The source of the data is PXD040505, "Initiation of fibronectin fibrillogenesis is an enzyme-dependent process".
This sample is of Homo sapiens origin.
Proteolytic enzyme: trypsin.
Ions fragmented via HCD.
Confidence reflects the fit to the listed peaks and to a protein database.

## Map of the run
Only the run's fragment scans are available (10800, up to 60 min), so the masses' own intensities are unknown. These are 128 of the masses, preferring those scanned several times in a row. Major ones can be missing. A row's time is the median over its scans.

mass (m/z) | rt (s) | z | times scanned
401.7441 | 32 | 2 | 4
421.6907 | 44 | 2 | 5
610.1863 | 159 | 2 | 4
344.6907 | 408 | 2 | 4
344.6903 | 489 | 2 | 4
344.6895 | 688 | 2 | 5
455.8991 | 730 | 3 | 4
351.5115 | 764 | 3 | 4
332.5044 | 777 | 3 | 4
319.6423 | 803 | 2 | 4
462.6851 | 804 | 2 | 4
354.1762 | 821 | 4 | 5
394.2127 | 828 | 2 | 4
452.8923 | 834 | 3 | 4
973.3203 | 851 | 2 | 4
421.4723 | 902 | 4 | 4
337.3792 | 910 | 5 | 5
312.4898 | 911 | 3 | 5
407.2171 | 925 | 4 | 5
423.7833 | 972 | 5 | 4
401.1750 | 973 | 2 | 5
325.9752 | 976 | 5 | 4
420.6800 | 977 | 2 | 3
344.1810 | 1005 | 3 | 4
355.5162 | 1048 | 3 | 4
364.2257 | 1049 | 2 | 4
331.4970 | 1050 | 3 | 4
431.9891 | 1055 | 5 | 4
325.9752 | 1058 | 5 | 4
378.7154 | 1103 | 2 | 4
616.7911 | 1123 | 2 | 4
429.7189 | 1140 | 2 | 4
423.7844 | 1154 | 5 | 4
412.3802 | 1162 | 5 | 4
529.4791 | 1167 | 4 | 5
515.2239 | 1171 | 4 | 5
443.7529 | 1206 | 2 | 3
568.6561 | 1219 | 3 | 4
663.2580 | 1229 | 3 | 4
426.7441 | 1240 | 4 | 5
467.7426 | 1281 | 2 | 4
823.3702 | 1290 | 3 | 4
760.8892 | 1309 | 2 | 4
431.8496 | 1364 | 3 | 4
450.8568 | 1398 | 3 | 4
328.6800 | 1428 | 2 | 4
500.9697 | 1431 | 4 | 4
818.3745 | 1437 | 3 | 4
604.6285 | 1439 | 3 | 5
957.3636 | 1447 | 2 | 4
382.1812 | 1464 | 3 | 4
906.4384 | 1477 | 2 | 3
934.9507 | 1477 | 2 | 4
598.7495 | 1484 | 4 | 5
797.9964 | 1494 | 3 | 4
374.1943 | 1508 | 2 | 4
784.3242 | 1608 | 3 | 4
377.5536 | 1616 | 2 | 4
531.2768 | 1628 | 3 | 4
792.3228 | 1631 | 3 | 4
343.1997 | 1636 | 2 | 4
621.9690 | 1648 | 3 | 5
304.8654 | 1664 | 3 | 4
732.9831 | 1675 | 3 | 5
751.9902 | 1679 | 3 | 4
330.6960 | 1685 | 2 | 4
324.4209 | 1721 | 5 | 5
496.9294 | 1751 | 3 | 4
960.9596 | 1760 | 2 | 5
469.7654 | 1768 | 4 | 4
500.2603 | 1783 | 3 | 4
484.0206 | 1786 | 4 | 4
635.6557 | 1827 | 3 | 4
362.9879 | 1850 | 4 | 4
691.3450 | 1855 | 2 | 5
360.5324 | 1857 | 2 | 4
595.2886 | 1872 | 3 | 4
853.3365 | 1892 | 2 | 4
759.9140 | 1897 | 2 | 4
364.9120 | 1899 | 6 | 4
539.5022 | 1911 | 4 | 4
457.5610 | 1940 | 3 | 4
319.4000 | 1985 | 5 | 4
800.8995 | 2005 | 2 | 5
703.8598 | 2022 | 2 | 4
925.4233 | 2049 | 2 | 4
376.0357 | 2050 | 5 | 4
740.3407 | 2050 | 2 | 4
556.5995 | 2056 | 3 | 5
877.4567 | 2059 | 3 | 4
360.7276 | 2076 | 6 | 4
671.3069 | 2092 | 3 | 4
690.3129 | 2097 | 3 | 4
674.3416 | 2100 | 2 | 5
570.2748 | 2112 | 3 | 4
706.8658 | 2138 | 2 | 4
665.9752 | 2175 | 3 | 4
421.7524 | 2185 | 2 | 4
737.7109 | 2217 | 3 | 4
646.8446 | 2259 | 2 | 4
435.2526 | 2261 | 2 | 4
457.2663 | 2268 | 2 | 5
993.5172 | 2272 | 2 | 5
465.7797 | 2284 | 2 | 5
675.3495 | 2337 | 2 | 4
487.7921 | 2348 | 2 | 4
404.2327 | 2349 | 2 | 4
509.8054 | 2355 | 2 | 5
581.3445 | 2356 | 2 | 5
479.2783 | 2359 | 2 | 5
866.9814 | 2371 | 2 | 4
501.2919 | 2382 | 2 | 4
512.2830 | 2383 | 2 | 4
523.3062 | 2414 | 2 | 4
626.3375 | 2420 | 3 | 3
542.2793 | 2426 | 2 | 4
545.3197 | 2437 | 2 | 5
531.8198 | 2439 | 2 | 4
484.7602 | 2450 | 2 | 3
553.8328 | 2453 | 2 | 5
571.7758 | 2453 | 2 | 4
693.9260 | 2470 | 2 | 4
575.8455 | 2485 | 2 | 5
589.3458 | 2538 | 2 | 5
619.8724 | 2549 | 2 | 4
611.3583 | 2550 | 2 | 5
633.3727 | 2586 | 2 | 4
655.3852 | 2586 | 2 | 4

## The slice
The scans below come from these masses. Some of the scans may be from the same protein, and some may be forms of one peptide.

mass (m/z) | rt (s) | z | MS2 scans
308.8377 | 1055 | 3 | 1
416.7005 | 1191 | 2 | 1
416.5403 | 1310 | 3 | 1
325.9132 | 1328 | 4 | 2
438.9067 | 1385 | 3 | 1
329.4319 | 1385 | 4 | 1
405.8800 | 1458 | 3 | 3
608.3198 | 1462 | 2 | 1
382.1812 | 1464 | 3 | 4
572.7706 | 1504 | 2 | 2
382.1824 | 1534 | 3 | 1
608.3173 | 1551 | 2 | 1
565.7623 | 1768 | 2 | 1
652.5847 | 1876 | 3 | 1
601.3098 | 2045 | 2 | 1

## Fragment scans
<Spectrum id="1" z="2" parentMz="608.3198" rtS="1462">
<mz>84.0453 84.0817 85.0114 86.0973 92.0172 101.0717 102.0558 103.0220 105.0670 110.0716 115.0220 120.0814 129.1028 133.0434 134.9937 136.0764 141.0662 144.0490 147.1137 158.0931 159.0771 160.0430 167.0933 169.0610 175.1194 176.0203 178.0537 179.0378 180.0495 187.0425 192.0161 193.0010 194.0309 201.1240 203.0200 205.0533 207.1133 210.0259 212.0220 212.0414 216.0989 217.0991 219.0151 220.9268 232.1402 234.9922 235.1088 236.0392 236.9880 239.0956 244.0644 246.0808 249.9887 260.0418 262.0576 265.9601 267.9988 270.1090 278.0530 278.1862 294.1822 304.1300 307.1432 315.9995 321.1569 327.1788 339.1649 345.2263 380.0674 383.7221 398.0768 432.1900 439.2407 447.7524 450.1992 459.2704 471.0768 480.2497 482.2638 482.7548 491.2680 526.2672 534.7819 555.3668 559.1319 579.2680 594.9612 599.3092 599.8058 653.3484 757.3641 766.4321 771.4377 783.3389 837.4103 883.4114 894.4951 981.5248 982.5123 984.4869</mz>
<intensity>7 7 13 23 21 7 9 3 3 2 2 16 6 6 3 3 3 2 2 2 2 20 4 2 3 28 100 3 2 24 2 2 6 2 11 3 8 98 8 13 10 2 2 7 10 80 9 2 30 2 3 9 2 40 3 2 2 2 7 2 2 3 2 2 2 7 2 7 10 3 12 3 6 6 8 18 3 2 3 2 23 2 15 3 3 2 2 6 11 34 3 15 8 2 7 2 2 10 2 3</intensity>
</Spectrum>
Possible peptides:
1. FSSQIH[Carbamidomethyl]NLGR (very likely)
Peak labels: 84.0453: imm Q-17 | 86.0973: imm L/I | 101.0717: imm Q | 110.0716: imm H | 120.0814: imm F | 158.0931: y1-17 | 175.1194: y1 | 207.1133: a2 | 217.0991: b2-18 | 232.1402: y2 | 235.1088: b2 | 304.1300: b3-18 | 327.1788: y5^2 | 345.2263: y3 | 383.7221: y6^2 | 432.1900: b4-18 | 439.2407: y7-17^2 | 447.7524: y7^2 | 450.1992: b4 | 459.2704: y4 | 482.2638: y8-18^2 | 482.7548: y8-17^2 | 491.2680: y8^2 | 526.2672: y9-17^2 | 534.7819: y9^2 | 599.3092: precursor-18^2 | 599.8058: precursor-17^2 | 653.3484: y5 | 757.3641: b6 | 766.4321: y6 | 894.4951: y7 | 981.5248: y8 | 984.4869: b8

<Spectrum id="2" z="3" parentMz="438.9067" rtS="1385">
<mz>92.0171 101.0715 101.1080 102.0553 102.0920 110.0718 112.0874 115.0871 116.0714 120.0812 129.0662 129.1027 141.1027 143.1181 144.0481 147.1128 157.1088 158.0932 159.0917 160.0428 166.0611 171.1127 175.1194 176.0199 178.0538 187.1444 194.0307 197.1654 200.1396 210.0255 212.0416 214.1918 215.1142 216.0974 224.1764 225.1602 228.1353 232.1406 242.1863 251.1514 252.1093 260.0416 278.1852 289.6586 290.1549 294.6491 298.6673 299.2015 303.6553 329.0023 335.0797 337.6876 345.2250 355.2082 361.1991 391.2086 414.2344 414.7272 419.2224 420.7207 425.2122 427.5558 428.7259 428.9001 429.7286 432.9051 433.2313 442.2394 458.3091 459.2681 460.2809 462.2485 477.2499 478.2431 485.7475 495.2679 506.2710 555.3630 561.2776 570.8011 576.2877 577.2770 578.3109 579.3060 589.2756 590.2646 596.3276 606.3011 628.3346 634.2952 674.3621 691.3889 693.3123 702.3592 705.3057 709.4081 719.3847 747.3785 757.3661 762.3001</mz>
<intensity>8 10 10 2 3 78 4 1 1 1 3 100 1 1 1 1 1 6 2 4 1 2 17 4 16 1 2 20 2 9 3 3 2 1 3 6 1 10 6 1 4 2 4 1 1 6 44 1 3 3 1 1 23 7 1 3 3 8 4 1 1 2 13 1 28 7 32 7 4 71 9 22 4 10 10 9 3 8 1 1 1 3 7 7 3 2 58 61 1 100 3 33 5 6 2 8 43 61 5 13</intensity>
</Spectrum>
Relative to scan 1, the neutral mass is about 99.07 Da heavier. The peaks in common include that scan's y1, y2, y3 and y4.
Possible peptides:
1. RFSSQIHNLGR (near certain)
Peak labels: 101.0715: imm Q | 110.0718: imm H | 112.0874: imm R-17 | 120.0812: imm F | 143.1181: int(LG-28) | 157.1088: y1-18 | 158.0932: y1-17 | 171.1127: int(LG) | 175.1194: y1 | 200.1396: int(NL-28) | 215.1142: y2-17 | 216.0974: int(SQ) | 228.1353: int(NL) | 232.1406: y2 | 251.1514: int(IH) | 252.1093: int(HN) | 290.1549: y5-17^2 | 294.6491: b5-18^2 | 298.6673: y5^2 | 303.6553: b5^2 | 345.2250: y3 | 355.2082: y6^2 | 391.2086: b3 | 428.7259: b7^2 | 432.9051: precursor-18^3 | 433.2313: precursor-17^3 | 442.2394: y4-17 | 459.2681: y4 | 478.2431: b4 | 485.7475: b8^2 | 506.2710: y9^2 | 570.8011: b10^2 | 579.3060: y5-17 | 589.2756: b5-17 | 596.3276: y5 | 606.3011: b5 | 691.3889: a6 | 702.3592: b6-17 | 709.4081: y6 | 719.3847: b6

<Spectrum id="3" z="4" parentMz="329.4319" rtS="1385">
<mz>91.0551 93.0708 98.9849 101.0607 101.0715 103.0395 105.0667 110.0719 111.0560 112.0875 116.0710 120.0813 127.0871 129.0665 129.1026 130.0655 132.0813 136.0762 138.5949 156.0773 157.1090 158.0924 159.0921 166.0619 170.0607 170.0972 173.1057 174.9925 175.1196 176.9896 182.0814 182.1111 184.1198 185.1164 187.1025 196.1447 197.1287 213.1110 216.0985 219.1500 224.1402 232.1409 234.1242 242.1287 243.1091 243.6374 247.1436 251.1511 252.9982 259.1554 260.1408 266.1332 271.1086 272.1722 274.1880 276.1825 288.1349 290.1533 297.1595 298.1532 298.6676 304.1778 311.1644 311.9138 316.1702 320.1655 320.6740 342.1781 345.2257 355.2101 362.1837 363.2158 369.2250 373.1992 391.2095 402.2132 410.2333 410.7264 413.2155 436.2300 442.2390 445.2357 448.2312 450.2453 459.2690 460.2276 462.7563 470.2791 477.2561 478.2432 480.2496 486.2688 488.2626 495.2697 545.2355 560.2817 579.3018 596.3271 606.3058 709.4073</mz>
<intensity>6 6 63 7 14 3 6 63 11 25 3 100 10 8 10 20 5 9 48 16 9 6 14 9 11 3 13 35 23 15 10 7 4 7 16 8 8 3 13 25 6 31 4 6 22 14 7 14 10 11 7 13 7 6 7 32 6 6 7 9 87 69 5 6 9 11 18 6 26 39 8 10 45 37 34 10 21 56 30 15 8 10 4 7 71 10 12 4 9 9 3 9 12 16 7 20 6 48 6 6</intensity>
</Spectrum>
Same neutral mass as scan 2, in a different charge state and at about the same time. The peaks in common include that scan's y1, y2, y3, y4, y5, y5^2, y6 and y6^2.
Possible peptides:
1. RFSSQIHNLGR (near certain)
Peak labels: 101.0715: imm Q | 110.0719: imm H | 112.0875: imm R-17 | 120.0813: imm F | 157.1090: y1-18 | 158.0924: y1-17 | 175.1196: y1 | 187.1025: b3-18^2 | 216.0985: int(SQ) | 232.1409: y2 | 251.1511: int(IH) | 276.1825: a2 | 290.1533: y5-17^2 | 298.6676: y5^2 | 304.1778: b2 | 345.2257: y3 | 355.2101: y6^2 | 363.2158: a3 | 373.1992: b3-18 | 391.2095: b3 | 410.7264: y7-17^2 | 442.2390: y4-17 | 450.2453: a4 | 459.2690: y4 | 460.2276: b4-18 | 462.7563: y8^2 | 478.2432: b4 | 579.3018: y5-17 | 596.3271: y5 | 606.3058: b5 | 709.4073: y6

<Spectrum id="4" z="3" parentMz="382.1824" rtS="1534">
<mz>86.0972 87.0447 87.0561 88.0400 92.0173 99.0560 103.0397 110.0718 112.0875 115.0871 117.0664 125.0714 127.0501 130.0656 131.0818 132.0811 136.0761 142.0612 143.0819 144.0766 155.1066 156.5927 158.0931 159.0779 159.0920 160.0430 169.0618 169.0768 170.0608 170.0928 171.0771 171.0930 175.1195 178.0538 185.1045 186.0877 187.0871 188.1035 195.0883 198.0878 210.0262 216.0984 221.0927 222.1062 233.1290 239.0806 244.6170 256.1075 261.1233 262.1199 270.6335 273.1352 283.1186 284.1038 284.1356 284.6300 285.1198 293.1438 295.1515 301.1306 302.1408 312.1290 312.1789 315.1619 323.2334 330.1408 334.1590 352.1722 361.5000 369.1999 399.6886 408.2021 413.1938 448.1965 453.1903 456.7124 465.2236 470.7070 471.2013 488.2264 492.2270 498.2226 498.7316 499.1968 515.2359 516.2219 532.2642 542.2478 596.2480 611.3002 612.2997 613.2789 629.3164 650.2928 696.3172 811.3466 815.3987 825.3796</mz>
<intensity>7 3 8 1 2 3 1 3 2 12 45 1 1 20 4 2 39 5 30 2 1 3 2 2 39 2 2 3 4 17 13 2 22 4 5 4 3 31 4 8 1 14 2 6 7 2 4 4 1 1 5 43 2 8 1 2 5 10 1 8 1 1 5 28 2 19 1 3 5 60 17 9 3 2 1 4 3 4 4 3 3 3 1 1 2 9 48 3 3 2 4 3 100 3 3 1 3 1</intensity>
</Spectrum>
Possible peptides:
1. [Carbamidomethyl]-SANWPYGHR (likely)
Peak labels: 87.0561: imm N | 110.0718: imm H | 112.0875: imm R-17 | 117.0664: a1 | 136.0761: imm Y | 156.5927: y2^2 | 158.0931: y1-17 | 159.0920: imm W | 175.1195: y1 | 185.1045: y3^2 | 186.0877: int(AN) | 188.1035: a2 | 195.0883: int(GH) | 198.0878: b2-18 | 216.0984: b2 | 221.0927: int(YG) | 233.1290: int(PY-28) | 261.1233: int(PY) | 273.1352: int(NW-28) | 295.1515: y2-17 | 301.1306: int(NW) | 312.1290: b3-18 | 312.1789: y2 | 315.1619: y5^2 | 330.1408: b3 | 352.1722: y3-17 | 369.1999: y3 | 399.6886: y6-17^2 | 408.2021: y6^2 | 456.7124: y7-17^2 | 465.2236: y7^2 | 488.2264: a4 | 492.2270: y8-17^2 | 499.1968: b4-17 | 515.2359: y4-17 | 516.2219: b4 | 532.2642: y4 | 596.2480: b5-17 | 613.2789: b5 | 629.3164: y5 | 815.3987: y6

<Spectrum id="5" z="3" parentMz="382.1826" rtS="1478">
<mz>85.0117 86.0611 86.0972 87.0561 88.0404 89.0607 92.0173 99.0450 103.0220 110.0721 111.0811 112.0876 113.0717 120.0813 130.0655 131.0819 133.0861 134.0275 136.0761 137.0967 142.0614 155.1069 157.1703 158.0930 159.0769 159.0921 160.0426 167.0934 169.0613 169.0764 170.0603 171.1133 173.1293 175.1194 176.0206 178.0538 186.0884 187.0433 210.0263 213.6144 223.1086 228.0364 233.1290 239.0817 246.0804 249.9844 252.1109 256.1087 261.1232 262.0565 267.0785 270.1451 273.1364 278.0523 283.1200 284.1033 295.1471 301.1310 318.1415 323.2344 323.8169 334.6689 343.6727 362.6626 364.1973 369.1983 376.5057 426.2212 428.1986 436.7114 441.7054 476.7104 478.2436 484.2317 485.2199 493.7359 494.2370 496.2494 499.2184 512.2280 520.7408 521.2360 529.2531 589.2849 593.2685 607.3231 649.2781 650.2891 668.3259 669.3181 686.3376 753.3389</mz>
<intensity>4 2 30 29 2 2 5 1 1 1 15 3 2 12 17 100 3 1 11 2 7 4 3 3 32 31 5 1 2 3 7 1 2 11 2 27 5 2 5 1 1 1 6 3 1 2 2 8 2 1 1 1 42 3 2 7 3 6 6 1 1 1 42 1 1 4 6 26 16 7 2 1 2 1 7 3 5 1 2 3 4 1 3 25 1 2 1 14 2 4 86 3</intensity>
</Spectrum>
Possible peptides:
1. SANWPYGH[Carbamidomethyl]R (very likely)
Peak labels: 87.0561: imm N | 110.0721: imm H | 112.0876: imm R-17 | 131.0819: a2 | 136.0761: imm Y | 158.0930: y1-17 | 159.0769: b2 | 159.0921: imm W | 175.1194: y1 | 186.0884: int(AN) | 213.6144: y3^2 | 233.1290: int(PY-28) | 252.1109: int(GH[Carbamidomethyl]) | 261.1232: int(PY) | 273.1364: int(NW-28) | 295.1471: y4^2 | 301.1310: int(NW) | 343.6727: y5^2 | 369.1983: y2 | 376.5057: precursor-17^3 | 426.2212: y3 | 428.1986: y6-17^2 | 436.7114: y6^2 | 476.7104: b8-18^2 | 485.2199: y7-17^2 | 493.7359: y7^2 | 512.2280: int(PYGH[Carbamidomethyl]) | 520.7408: y8-17^2 | 529.2531: y8^2 | 589.2849: y4 | 669.3181: y5-17 | 686.3376: y5

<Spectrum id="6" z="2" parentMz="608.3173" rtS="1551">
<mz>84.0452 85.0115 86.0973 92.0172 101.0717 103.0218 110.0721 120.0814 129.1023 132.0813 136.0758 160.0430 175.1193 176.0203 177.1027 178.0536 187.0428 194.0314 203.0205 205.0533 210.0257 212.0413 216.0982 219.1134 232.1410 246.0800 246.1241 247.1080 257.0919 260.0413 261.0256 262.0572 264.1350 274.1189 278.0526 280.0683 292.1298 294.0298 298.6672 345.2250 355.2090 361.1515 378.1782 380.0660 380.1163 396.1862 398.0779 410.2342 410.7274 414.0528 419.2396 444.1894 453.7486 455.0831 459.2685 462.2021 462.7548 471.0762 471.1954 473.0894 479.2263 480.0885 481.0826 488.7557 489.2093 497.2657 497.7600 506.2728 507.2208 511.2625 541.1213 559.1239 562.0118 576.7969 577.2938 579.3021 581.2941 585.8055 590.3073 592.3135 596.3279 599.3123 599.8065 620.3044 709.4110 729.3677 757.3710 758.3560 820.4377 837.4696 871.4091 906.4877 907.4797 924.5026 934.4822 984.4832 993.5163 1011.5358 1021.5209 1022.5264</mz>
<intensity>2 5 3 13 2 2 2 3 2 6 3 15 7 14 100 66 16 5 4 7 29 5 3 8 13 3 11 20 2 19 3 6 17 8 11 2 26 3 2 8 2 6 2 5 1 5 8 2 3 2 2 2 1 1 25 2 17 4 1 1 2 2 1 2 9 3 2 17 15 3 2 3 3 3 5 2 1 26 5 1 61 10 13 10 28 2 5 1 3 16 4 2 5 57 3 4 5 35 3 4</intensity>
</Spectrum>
Same precursor as scan 1. A modification may sit on another residue here, which would move the fragments between the two sites. Recurring here: that scan's b6, b8, y1, y2, y3 and y4.
Possible peptides:
1. [Carbamidomethyl]-FSSQIHNLGR (very likely)
Peak labels: 84.0452: imm Q-17 | 86.0973: imm L/I | 101.0717: imm Q | 110.0721: imm H | 120.0814: imm F | 175.1193: y1 | 177.1027: a1 | 216.0982: int(SQ) | 232.1410: y2 | 264.1350: a2 | 274.1189: b2-18 | 292.1298: b2 | 298.6672: y5^2 | 345.2250: y3 | 355.2090: y6^2 | 361.1515: b3-18 | 410.7274: y7-17^2 | 419.2396: y7^2 | 453.7486: y8-18^2 | 459.2685: y4 | 462.7548: y8^2 | 479.2263: a4 | 489.2093: b4-18 | 497.2657: y9-18^2 | 497.7600: y9-17^2 | 506.2728: y9^2 | 507.2208: b4 | 579.3021: y5-17 | 592.3135: a5 | 596.3279: y5 | 599.3123: precursor-18^2 | 599.8065: precursor-17^2 | 620.3044: b5 | 709.4110: y6 | 729.3677: a6 | 757.3710: b6 | 820.4377: y7-17 | 837.4696: y7 | 871.4091: b7 | 906.4877: y8-18 | 907.4797: y8-17 | 924.5026: y8 | 984.4832: b8 | 993.5163: y9-18 | 1011.5358: y9

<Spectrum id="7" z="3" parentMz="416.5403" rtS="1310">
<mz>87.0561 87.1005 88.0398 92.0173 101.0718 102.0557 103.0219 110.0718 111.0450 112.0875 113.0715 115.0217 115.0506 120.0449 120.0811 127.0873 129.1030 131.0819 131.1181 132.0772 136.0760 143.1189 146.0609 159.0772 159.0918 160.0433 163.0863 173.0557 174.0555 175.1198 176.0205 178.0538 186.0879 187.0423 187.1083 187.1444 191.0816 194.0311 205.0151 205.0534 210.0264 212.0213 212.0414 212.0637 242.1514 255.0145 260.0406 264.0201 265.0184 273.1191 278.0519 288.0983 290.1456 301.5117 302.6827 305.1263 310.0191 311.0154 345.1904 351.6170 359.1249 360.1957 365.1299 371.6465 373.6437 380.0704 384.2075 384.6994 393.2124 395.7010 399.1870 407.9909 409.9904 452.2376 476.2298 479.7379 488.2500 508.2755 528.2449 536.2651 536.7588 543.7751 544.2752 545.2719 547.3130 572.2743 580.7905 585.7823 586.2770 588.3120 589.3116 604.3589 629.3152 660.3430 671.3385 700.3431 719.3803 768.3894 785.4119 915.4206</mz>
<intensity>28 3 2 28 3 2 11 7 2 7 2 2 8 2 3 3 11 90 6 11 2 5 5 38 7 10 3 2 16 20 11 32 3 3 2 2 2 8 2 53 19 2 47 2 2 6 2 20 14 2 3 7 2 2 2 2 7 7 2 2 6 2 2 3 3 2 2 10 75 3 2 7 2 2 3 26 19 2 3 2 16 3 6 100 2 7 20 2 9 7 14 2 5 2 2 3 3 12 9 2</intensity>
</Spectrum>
Against scan 5, this peptide measures about 103.07 Da heavier. Recurring here: that scan's b2 and y1. Moved by the same mass, divided by the ion's charge: that scan's y6^2 to 488.2500 (y7^2 here), y7^2 to 545.2719 (y8^2 here), y8^2 to 580.7905 (y9^2 here).
Possible peptides:
1. SANW[Trp->Kynurenin]PYGHRR (very likely)
Peak labels: 87.0561: imm N | 110.0718: imm H | 112.0875: imm R-17 | 131.0819: a2 | 136.0760: imm Y | 159.0772: b2 | 159.0918: imm W | 175.1198: y1 | 186.0879: int(AN) | 273.1191: b3 | 305.1263: int(NW[Trp->Kynurenin]) | 384.6994: y6-17^2 | 393.2124: y6^2 | 479.7379: y7-17^2 | 488.2500: y7^2 | 508.2755: y4-17 | 528.2449: b9-18^2 | 536.7588: y8-17^2 | 545.2719: y8^2 | 572.2743: y9-17^2 | 580.7905: y9^2 | 671.3385: y5-17 | 768.3894: y6-17 | 785.4119: y6

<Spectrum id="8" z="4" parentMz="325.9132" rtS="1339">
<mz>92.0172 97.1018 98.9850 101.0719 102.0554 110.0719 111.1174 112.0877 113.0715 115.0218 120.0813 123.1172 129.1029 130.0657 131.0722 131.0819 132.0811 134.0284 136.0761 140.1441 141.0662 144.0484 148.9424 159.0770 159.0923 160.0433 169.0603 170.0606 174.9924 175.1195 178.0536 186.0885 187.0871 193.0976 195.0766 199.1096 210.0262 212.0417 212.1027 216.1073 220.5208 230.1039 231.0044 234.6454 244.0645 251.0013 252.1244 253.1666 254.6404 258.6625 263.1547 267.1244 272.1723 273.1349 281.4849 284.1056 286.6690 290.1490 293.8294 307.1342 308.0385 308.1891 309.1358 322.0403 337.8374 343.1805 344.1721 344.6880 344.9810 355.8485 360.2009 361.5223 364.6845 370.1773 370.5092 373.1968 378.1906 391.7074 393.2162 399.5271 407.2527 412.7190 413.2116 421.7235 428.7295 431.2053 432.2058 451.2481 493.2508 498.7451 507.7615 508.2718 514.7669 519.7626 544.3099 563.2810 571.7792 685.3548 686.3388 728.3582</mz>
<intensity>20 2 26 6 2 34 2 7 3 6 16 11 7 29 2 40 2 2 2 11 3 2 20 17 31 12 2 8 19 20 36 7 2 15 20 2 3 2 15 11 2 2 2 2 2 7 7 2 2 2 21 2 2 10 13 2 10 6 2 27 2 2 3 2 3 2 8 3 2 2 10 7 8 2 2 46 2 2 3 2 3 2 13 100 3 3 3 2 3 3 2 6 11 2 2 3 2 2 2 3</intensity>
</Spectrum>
Compared with scan 7, this peptide measures about 53.02 Da heavier. The peaks in common include scan 7's b2 and y1. Moved by the same mass, divided by the ion's charge: scan 7's y7^2 to 514.7669.
Possible peptides:
1. SANWPYGH[Carbamidomethyl]RR (toss-up)
Peak labels: 110.0719: imm H | 112.0877: imm R-17 | 131.0819: a2 | 136.0761: imm Y | 141.0662: b2-18 | 159.0770: b2 | 159.0923: imm W | 175.1195: y1 | 186.0885: int(AN) | 254.6404: y3-17^2 | 263.1547: y3^2 | 281.4849: y6^3 | 364.6845: y5-17^2 | 373.1968: y5^2 | 413.2116: y6-17^2 | 421.7235: y6^2 | 508.2718: y3-17 | 514.7669: y7^2 | 728.3582: y5-17

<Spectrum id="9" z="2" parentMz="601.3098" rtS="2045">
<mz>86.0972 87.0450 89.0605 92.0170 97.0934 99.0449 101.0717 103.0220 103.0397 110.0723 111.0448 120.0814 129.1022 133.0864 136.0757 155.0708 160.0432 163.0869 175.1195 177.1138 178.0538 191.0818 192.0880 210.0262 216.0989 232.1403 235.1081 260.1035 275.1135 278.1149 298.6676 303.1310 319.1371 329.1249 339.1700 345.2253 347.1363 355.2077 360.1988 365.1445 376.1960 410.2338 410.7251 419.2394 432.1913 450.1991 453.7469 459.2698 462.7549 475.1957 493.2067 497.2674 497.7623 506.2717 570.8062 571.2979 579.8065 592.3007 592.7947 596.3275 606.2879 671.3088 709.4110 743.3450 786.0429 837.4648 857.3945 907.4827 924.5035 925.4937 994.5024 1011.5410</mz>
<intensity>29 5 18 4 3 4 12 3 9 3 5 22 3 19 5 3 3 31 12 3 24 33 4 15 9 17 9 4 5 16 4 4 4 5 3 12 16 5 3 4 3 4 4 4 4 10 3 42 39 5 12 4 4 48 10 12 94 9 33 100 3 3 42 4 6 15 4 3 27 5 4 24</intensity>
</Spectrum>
Against scan 6, the neutral mass is about 14.02 Da lighter. Recurring here: that scan's y6, y6^2, y7, y7^2, y8, y8^2, y9 and y9^2. Shifted by that mass: scan 6's b2 to 278.1149, b4 to 493.2067, b5 to 606.2879, b6 to 743.3450, b7 to 857.3945.
Possible peptides:
1. [Carbamyl]-FSSQIHNLGR (very likely)
Peak labels: 86.0972: imm L/I | 101.0717: imm Q | 110.0723: imm H | 120.0814: imm F | 163.0869: a1 | 175.1195: y1 | 191.0818: b1 | 216.0989: int(SQ) | 232.1403: y2 | 260.1035: b2-18 | 278.1149: b2 | 298.6676: y5^2 | 303.1310: int(SSQ) | 345.2253: y3 | 347.1363: b3-18 | 355.2077: y6^2 | 365.1445: b3 | 410.7251: y7-17^2 | 419.2394: y7^2 | 453.7469: y8-18^2 | 459.2698: y4 | 462.7549: y8^2 | 475.1957: b4-18 | 493.2067: b4 | 497.2674: y9-18^2 | 497.7623: y9-17^2 | 506.2717: y9^2 | 592.3007: precursor-18^2 | 592.7947: precursor-17^2 | 596.3275: y5 | 606.2879: b5 | 709.4110: y6 | 743.3450: b6 | 837.4648: y7 | 857.3945: b7 | 907.4827: y8-17 | 924.5035: y8 | 994.5024: y9-17 | 1011.5410: y9

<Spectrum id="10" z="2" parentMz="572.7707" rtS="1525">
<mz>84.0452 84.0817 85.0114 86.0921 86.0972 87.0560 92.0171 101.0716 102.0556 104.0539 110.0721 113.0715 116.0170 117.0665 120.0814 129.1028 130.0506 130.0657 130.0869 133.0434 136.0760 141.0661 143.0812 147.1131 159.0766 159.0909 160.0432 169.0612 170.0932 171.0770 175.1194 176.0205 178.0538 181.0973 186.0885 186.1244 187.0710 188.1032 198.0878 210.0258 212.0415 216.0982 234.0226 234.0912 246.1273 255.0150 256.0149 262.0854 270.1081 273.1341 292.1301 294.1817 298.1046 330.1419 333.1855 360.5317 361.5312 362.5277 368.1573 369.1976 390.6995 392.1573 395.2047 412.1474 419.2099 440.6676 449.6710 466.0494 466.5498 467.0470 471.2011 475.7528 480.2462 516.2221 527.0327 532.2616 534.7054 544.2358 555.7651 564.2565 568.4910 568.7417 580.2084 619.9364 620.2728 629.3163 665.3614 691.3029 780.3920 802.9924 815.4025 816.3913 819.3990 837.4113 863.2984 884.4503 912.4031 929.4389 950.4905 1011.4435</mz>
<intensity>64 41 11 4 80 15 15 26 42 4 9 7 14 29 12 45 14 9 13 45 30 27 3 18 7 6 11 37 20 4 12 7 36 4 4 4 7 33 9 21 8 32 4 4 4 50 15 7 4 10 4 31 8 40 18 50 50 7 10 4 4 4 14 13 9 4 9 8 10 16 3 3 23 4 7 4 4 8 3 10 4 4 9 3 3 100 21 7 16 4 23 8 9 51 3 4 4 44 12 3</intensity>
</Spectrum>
Possible peptides:
1. [Carbamidomethyl]-SANWPYGHR (toss-up)
Peak labels: 87.0560: imm N | 110.0721: imm H | 117.0665: a1 | 136.0760: imm Y | 159.0909: imm W | 175.1194: y1 | 188.1032: a2 | 198.0878: b2-18 | 216.0982: b2 | 330.1419: b3 | 369.1976: y3 | 516.2221: b4 | 532.2616: y4 | 564.2565: precursor-17^2 | 629.3163: y5 | 815.4025: y6 | 912.4031: y7-17 | 929.4389: y7

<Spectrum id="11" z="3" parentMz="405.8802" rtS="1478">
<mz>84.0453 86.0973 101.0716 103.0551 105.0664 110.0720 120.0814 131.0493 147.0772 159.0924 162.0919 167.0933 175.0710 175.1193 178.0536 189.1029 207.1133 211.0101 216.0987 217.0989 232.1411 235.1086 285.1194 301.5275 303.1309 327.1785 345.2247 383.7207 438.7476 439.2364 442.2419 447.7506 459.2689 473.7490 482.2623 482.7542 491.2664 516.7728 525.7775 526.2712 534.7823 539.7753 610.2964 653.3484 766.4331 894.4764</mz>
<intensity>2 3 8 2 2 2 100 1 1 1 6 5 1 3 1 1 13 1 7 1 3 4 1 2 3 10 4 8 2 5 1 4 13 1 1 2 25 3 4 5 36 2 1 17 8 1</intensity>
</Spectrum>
Same neutral mass as scan 6, in a different charge state. A modification may sit on another residue here, which would move the fragments between the two sites. The peaks in common include scan 6's y1, y2, y3 and y4.
Possible peptides:
1. FSSQIH[Carbamidomethyl]NLGR (very likely)
Peak labels: 84.0453: imm Q-17 | 86.0973: imm L/I | 101.0716: imm Q | 110.0720: imm H | 120.0814: imm F | 147.0772: int(SS-28) | 175.0710: int(SS) | 175.1193: y1 | 207.1133: a2 | 216.0987: int(SQ) | 217.0989: b2-18 | 232.1411: y2 | 235.1086: b2 | 285.1194: int(SSQ-18) | 303.1309: int(SSQ) | 327.1785: y5^2 | 345.2247: y3 | 383.7207: y6^2 | 439.2364: y7-17^2 | 442.2419: y4-17 | 447.7506: y7^2 | 459.2689: y4 | 482.2623: y8-18^2 | 482.7542: y8-17^2 | 491.2664: y8^2 | 525.7775: y9-18^2 | 526.2712: y9-17^2 | 534.7823: y9^2 | 653.3484: y5 | 766.4331: y6

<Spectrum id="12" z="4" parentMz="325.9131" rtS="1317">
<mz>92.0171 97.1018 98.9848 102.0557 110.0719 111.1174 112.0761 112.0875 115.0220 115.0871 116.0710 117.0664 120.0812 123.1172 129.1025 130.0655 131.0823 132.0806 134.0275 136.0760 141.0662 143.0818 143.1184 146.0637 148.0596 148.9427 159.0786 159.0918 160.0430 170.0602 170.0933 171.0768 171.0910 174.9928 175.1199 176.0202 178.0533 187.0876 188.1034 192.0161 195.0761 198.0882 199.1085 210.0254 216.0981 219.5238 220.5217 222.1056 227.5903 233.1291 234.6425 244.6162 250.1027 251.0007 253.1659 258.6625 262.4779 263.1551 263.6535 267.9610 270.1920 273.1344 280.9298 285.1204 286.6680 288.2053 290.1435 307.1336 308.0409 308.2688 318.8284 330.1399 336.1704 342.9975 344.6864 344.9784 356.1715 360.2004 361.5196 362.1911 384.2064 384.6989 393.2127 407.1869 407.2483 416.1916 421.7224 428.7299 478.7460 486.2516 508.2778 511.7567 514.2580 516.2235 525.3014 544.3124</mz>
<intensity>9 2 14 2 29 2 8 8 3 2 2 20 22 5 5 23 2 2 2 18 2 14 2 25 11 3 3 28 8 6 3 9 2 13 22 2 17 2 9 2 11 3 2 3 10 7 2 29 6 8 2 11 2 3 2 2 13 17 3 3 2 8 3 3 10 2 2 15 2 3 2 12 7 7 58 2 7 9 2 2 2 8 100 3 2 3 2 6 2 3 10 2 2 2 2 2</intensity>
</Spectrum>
Possible peptides:
1. [Carbamidomethyl]-SANWPYGHRR (likely)
Peak labels: 110.0719: imm H | 112.0875: imm R-17 | 117.0664: a1 | 136.0760: imm Y | 159.0918: imm W | 175.1199: y1 | 188.1034: a2 | 198.0882: b2-18 | 216.0981: b2 | 234.6425: y3^2 | 262.4779: y6^3 | 263.1551: y4^2 | 330.1399: b3 | 336.1704: y5-17^2 | 344.6864: y5^2 | 384.6989: y6-17^2 | 393.2127: y6^2 | 486.2516: y7^2 | 508.2778: y4-17 | 516.2235: b4 | 525.3014: y4

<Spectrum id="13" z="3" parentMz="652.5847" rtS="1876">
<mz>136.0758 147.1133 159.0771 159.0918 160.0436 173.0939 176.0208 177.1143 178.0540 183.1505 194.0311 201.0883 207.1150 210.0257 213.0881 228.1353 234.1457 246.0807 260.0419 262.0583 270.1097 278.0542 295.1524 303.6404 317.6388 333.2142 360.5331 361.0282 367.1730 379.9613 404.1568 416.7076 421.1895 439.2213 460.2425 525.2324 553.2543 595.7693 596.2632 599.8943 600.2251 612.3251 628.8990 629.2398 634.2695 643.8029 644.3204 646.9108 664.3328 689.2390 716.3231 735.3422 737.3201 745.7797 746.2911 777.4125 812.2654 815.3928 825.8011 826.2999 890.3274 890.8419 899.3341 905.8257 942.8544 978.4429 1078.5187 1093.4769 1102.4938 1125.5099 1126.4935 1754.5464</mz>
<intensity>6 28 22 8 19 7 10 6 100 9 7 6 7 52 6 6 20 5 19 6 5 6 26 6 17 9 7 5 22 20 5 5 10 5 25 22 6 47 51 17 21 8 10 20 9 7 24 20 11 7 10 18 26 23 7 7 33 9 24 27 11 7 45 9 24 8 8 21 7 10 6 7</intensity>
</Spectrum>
Possible peptides:
1. ASFC[Carbamidomethyl]LEDTEC[Carbamidomethyl]QEDVSK and a calcium ion in place of two protons (+37.947 Da), position not fixed by the fragments (very likely)
Peak labels: 147.1133: y1 | 159.0771: b2 | 234.1457: y2 | 333.2142: y3 | 421.1895: int(FC[Carbamidomethyl]L) | 599.8943: y14^3 | 600.2251: y14^3+i | 646.9108: precursor-17^3 | 689.2390: y11^2 | 825.8011: y13^2 | 826.2999: y13^2+i | 890.3274: y14-18^2 | 899.3341: y14^2 | 942.8544: y15^2

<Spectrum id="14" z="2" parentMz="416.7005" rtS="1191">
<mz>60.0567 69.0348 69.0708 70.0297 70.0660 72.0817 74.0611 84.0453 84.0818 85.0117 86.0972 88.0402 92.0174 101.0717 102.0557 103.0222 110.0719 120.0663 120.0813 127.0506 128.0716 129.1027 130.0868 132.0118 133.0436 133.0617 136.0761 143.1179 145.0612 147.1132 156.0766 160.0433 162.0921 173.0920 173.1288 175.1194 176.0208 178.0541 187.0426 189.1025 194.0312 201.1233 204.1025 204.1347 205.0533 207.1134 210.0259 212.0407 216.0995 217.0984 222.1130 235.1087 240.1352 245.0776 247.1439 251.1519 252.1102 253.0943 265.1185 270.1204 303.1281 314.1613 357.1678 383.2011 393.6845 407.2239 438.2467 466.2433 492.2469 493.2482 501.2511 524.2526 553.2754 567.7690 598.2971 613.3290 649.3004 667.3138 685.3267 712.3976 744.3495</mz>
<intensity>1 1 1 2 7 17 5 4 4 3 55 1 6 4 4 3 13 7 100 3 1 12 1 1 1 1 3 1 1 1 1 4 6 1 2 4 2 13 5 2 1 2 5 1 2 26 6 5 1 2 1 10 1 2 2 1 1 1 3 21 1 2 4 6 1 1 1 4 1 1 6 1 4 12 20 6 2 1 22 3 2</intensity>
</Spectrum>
Relative to scan 11, this peptide measures about 383.23 Da lighter. Recurring here: that scan's b2. Moved by the same mass: that scan's y5 to 270.1204 (y2 here), y6 to 383.2011 (y3 here).
Possible peptides:
1. FSSQIHN (very likely)
Peak labels: 84.0453: imm Q-17 | 86.0972: imm L/I | 101.0717: imm Q | 110.0719: imm H | 120.0813: imm F | 133.0617: y1 | 207.1134: a2 | 216.0995: int(SQ) | 217.0984: b2-18 | 235.1087: b2 | 251.1519: int(IH) | 252.1102: y2-18 | 253.0943: y2-17 | 270.1204: y2 | 383.2011: y3 | 466.2433: int(SQIH) | 598.2971: y5 | 667.3138: y6-18 | 685.3267: y6

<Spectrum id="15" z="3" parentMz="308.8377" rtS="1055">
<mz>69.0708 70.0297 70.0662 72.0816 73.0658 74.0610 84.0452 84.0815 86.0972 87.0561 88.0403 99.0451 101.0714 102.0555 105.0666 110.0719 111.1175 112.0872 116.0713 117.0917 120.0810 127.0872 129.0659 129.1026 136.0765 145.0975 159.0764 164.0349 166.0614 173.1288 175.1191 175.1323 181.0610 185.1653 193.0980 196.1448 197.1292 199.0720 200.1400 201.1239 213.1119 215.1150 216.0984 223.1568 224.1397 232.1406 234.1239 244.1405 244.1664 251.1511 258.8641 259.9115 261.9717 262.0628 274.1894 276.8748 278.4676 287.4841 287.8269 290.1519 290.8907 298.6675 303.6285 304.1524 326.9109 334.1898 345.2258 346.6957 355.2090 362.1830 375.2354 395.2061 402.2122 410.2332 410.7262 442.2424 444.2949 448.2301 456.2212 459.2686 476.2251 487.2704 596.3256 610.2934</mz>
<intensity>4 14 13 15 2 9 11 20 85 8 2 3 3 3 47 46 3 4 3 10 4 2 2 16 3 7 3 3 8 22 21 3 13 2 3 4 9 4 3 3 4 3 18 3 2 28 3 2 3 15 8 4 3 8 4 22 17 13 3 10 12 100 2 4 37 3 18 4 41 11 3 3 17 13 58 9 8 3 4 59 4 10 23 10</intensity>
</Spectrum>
Compared with scan 11, this peptide measures about 291.13 Da lighter. Recurring here: scan 11's y1, y2, y3 and y4.
Possible peptides:
1. SQIHNLGR (near certain)
Peak labels: 84.0452: imm Q-17 | 86.0972: imm L/I | 87.0561: imm N | 101.0714: imm Q | 110.0719: imm H | 112.0872: imm R-17 | 175.1191: y1 | 199.0720: b2-17 | 215.1150: y2-17 | 216.0984: b2 | 223.1568: int(IH-28) | 232.1406: y2 | 251.1511: int(IH) | 290.1519: y5-17^2 | 298.6675: y5^2 | 345.2258: y3 | 346.6957: y6-17^2 | 355.2090: y6^2 | 410.7262: y7-17^2 | 442.2424: y4-17 | 448.2301: b4-18 | 459.2686: y4 | 596.3256: y5

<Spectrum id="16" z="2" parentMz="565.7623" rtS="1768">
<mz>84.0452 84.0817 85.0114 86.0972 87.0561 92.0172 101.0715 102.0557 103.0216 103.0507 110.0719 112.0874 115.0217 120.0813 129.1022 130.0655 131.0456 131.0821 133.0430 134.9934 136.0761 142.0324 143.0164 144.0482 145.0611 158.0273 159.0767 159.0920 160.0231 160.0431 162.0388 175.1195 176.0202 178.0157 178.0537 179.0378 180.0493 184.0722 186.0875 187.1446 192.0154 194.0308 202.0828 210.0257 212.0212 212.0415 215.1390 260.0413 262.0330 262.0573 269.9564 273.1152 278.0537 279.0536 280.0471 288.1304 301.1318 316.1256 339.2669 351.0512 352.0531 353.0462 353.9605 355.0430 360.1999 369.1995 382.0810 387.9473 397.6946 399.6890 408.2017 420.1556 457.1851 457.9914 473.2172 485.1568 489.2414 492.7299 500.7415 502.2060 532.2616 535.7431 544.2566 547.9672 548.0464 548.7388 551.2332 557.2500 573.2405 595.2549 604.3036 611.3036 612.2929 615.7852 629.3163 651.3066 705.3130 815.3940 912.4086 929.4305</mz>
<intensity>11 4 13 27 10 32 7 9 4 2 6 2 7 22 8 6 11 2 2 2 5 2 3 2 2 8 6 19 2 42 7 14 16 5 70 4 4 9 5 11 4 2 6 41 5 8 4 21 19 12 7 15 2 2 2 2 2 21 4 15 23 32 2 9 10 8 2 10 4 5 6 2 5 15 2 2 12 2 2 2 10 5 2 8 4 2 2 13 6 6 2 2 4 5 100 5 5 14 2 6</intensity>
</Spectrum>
Possible peptides:
1. [Carbamyl]-SANWPYGHR (very likely)
Peak labels: 87.0561: imm N | 103.0507: a1 | 110.0719: imm H | 112.0874: imm R-17 | 131.0456: b1 | 136.0761: imm Y | 159.0920: imm W | 175.1195: y1 | 184.0722: b2-18 | 202.0828: b2 | 288.1304: a3 | 316.1256: b3 | 369.1995: y3 | 399.6890: y6-17^2 | 408.2017: y6^2 | 500.7415: y8^2 | 502.2060: b4 | 532.2616: y4 | 557.2500: precursor-17^2 | 612.2929: y5-17 | 629.3163: y5 | 815.3940: y6 | 912.4086: y7-17 | 929.4305: y7

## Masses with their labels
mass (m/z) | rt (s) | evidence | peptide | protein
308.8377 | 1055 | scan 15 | SQIHNLGR | LOXL3
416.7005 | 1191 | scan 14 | FSSQIHN | LOXL3 (or a close relative)
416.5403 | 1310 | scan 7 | SANW[Trp->Kynurenin]PYGHRR | LOXL3
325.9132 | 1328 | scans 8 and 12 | [Carbamidomethyl]-SANWPYGHRR (uncertain) | LOXL3, if the peptide is right
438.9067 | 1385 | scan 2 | RFSSQIHNLGR | LOXL3
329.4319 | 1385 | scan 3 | RFSSQIHNLGR | LOXL3
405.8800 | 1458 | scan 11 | FSSQIH[Carbamidomethyl]NLGR | LOXL3
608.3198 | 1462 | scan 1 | FSSQIH[Carbamidomethyl]NLGR | LOXL3
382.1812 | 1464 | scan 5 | SANWPYGH[Carbamidomethyl]R | LOXL3
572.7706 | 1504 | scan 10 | [Carbamidomethyl]-SANWPYGHR (uncertain) | LOXL3, if the peptide is right
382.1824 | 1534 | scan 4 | [Carbamidomethyl]-SANWPYGHR (uncertain) | LOXL3, if the peptide is right
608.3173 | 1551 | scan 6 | [Carbamidomethyl]-FSSQIHNLGR | LOXL3
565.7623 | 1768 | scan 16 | [Carbamyl]-SANWPYGHR | LOXL3
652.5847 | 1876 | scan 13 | ASFC[Carbamidomethyl]LEDTEC[Carbamidomethyl]QEDVSK with a calcium ion in place of two protons (+37.947 Da); the site is not settled | LOXL3
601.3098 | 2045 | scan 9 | [Carbamyl]-FSSQIHNLGR | LOXL3

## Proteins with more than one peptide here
- Scans 1, 2, 3, 5, 6, 7, 9, 11, 13, 14, 15 and 16: 7 peptides of Lysyl oxidase homolog 3 (LOXL3, P58215). These scans cover residues 567-576, 579-589 and 635-650 of its 753 residues. 1 of the peptides could also come from a close relative. Scans 4, 8, 10 and 12 may belong here too.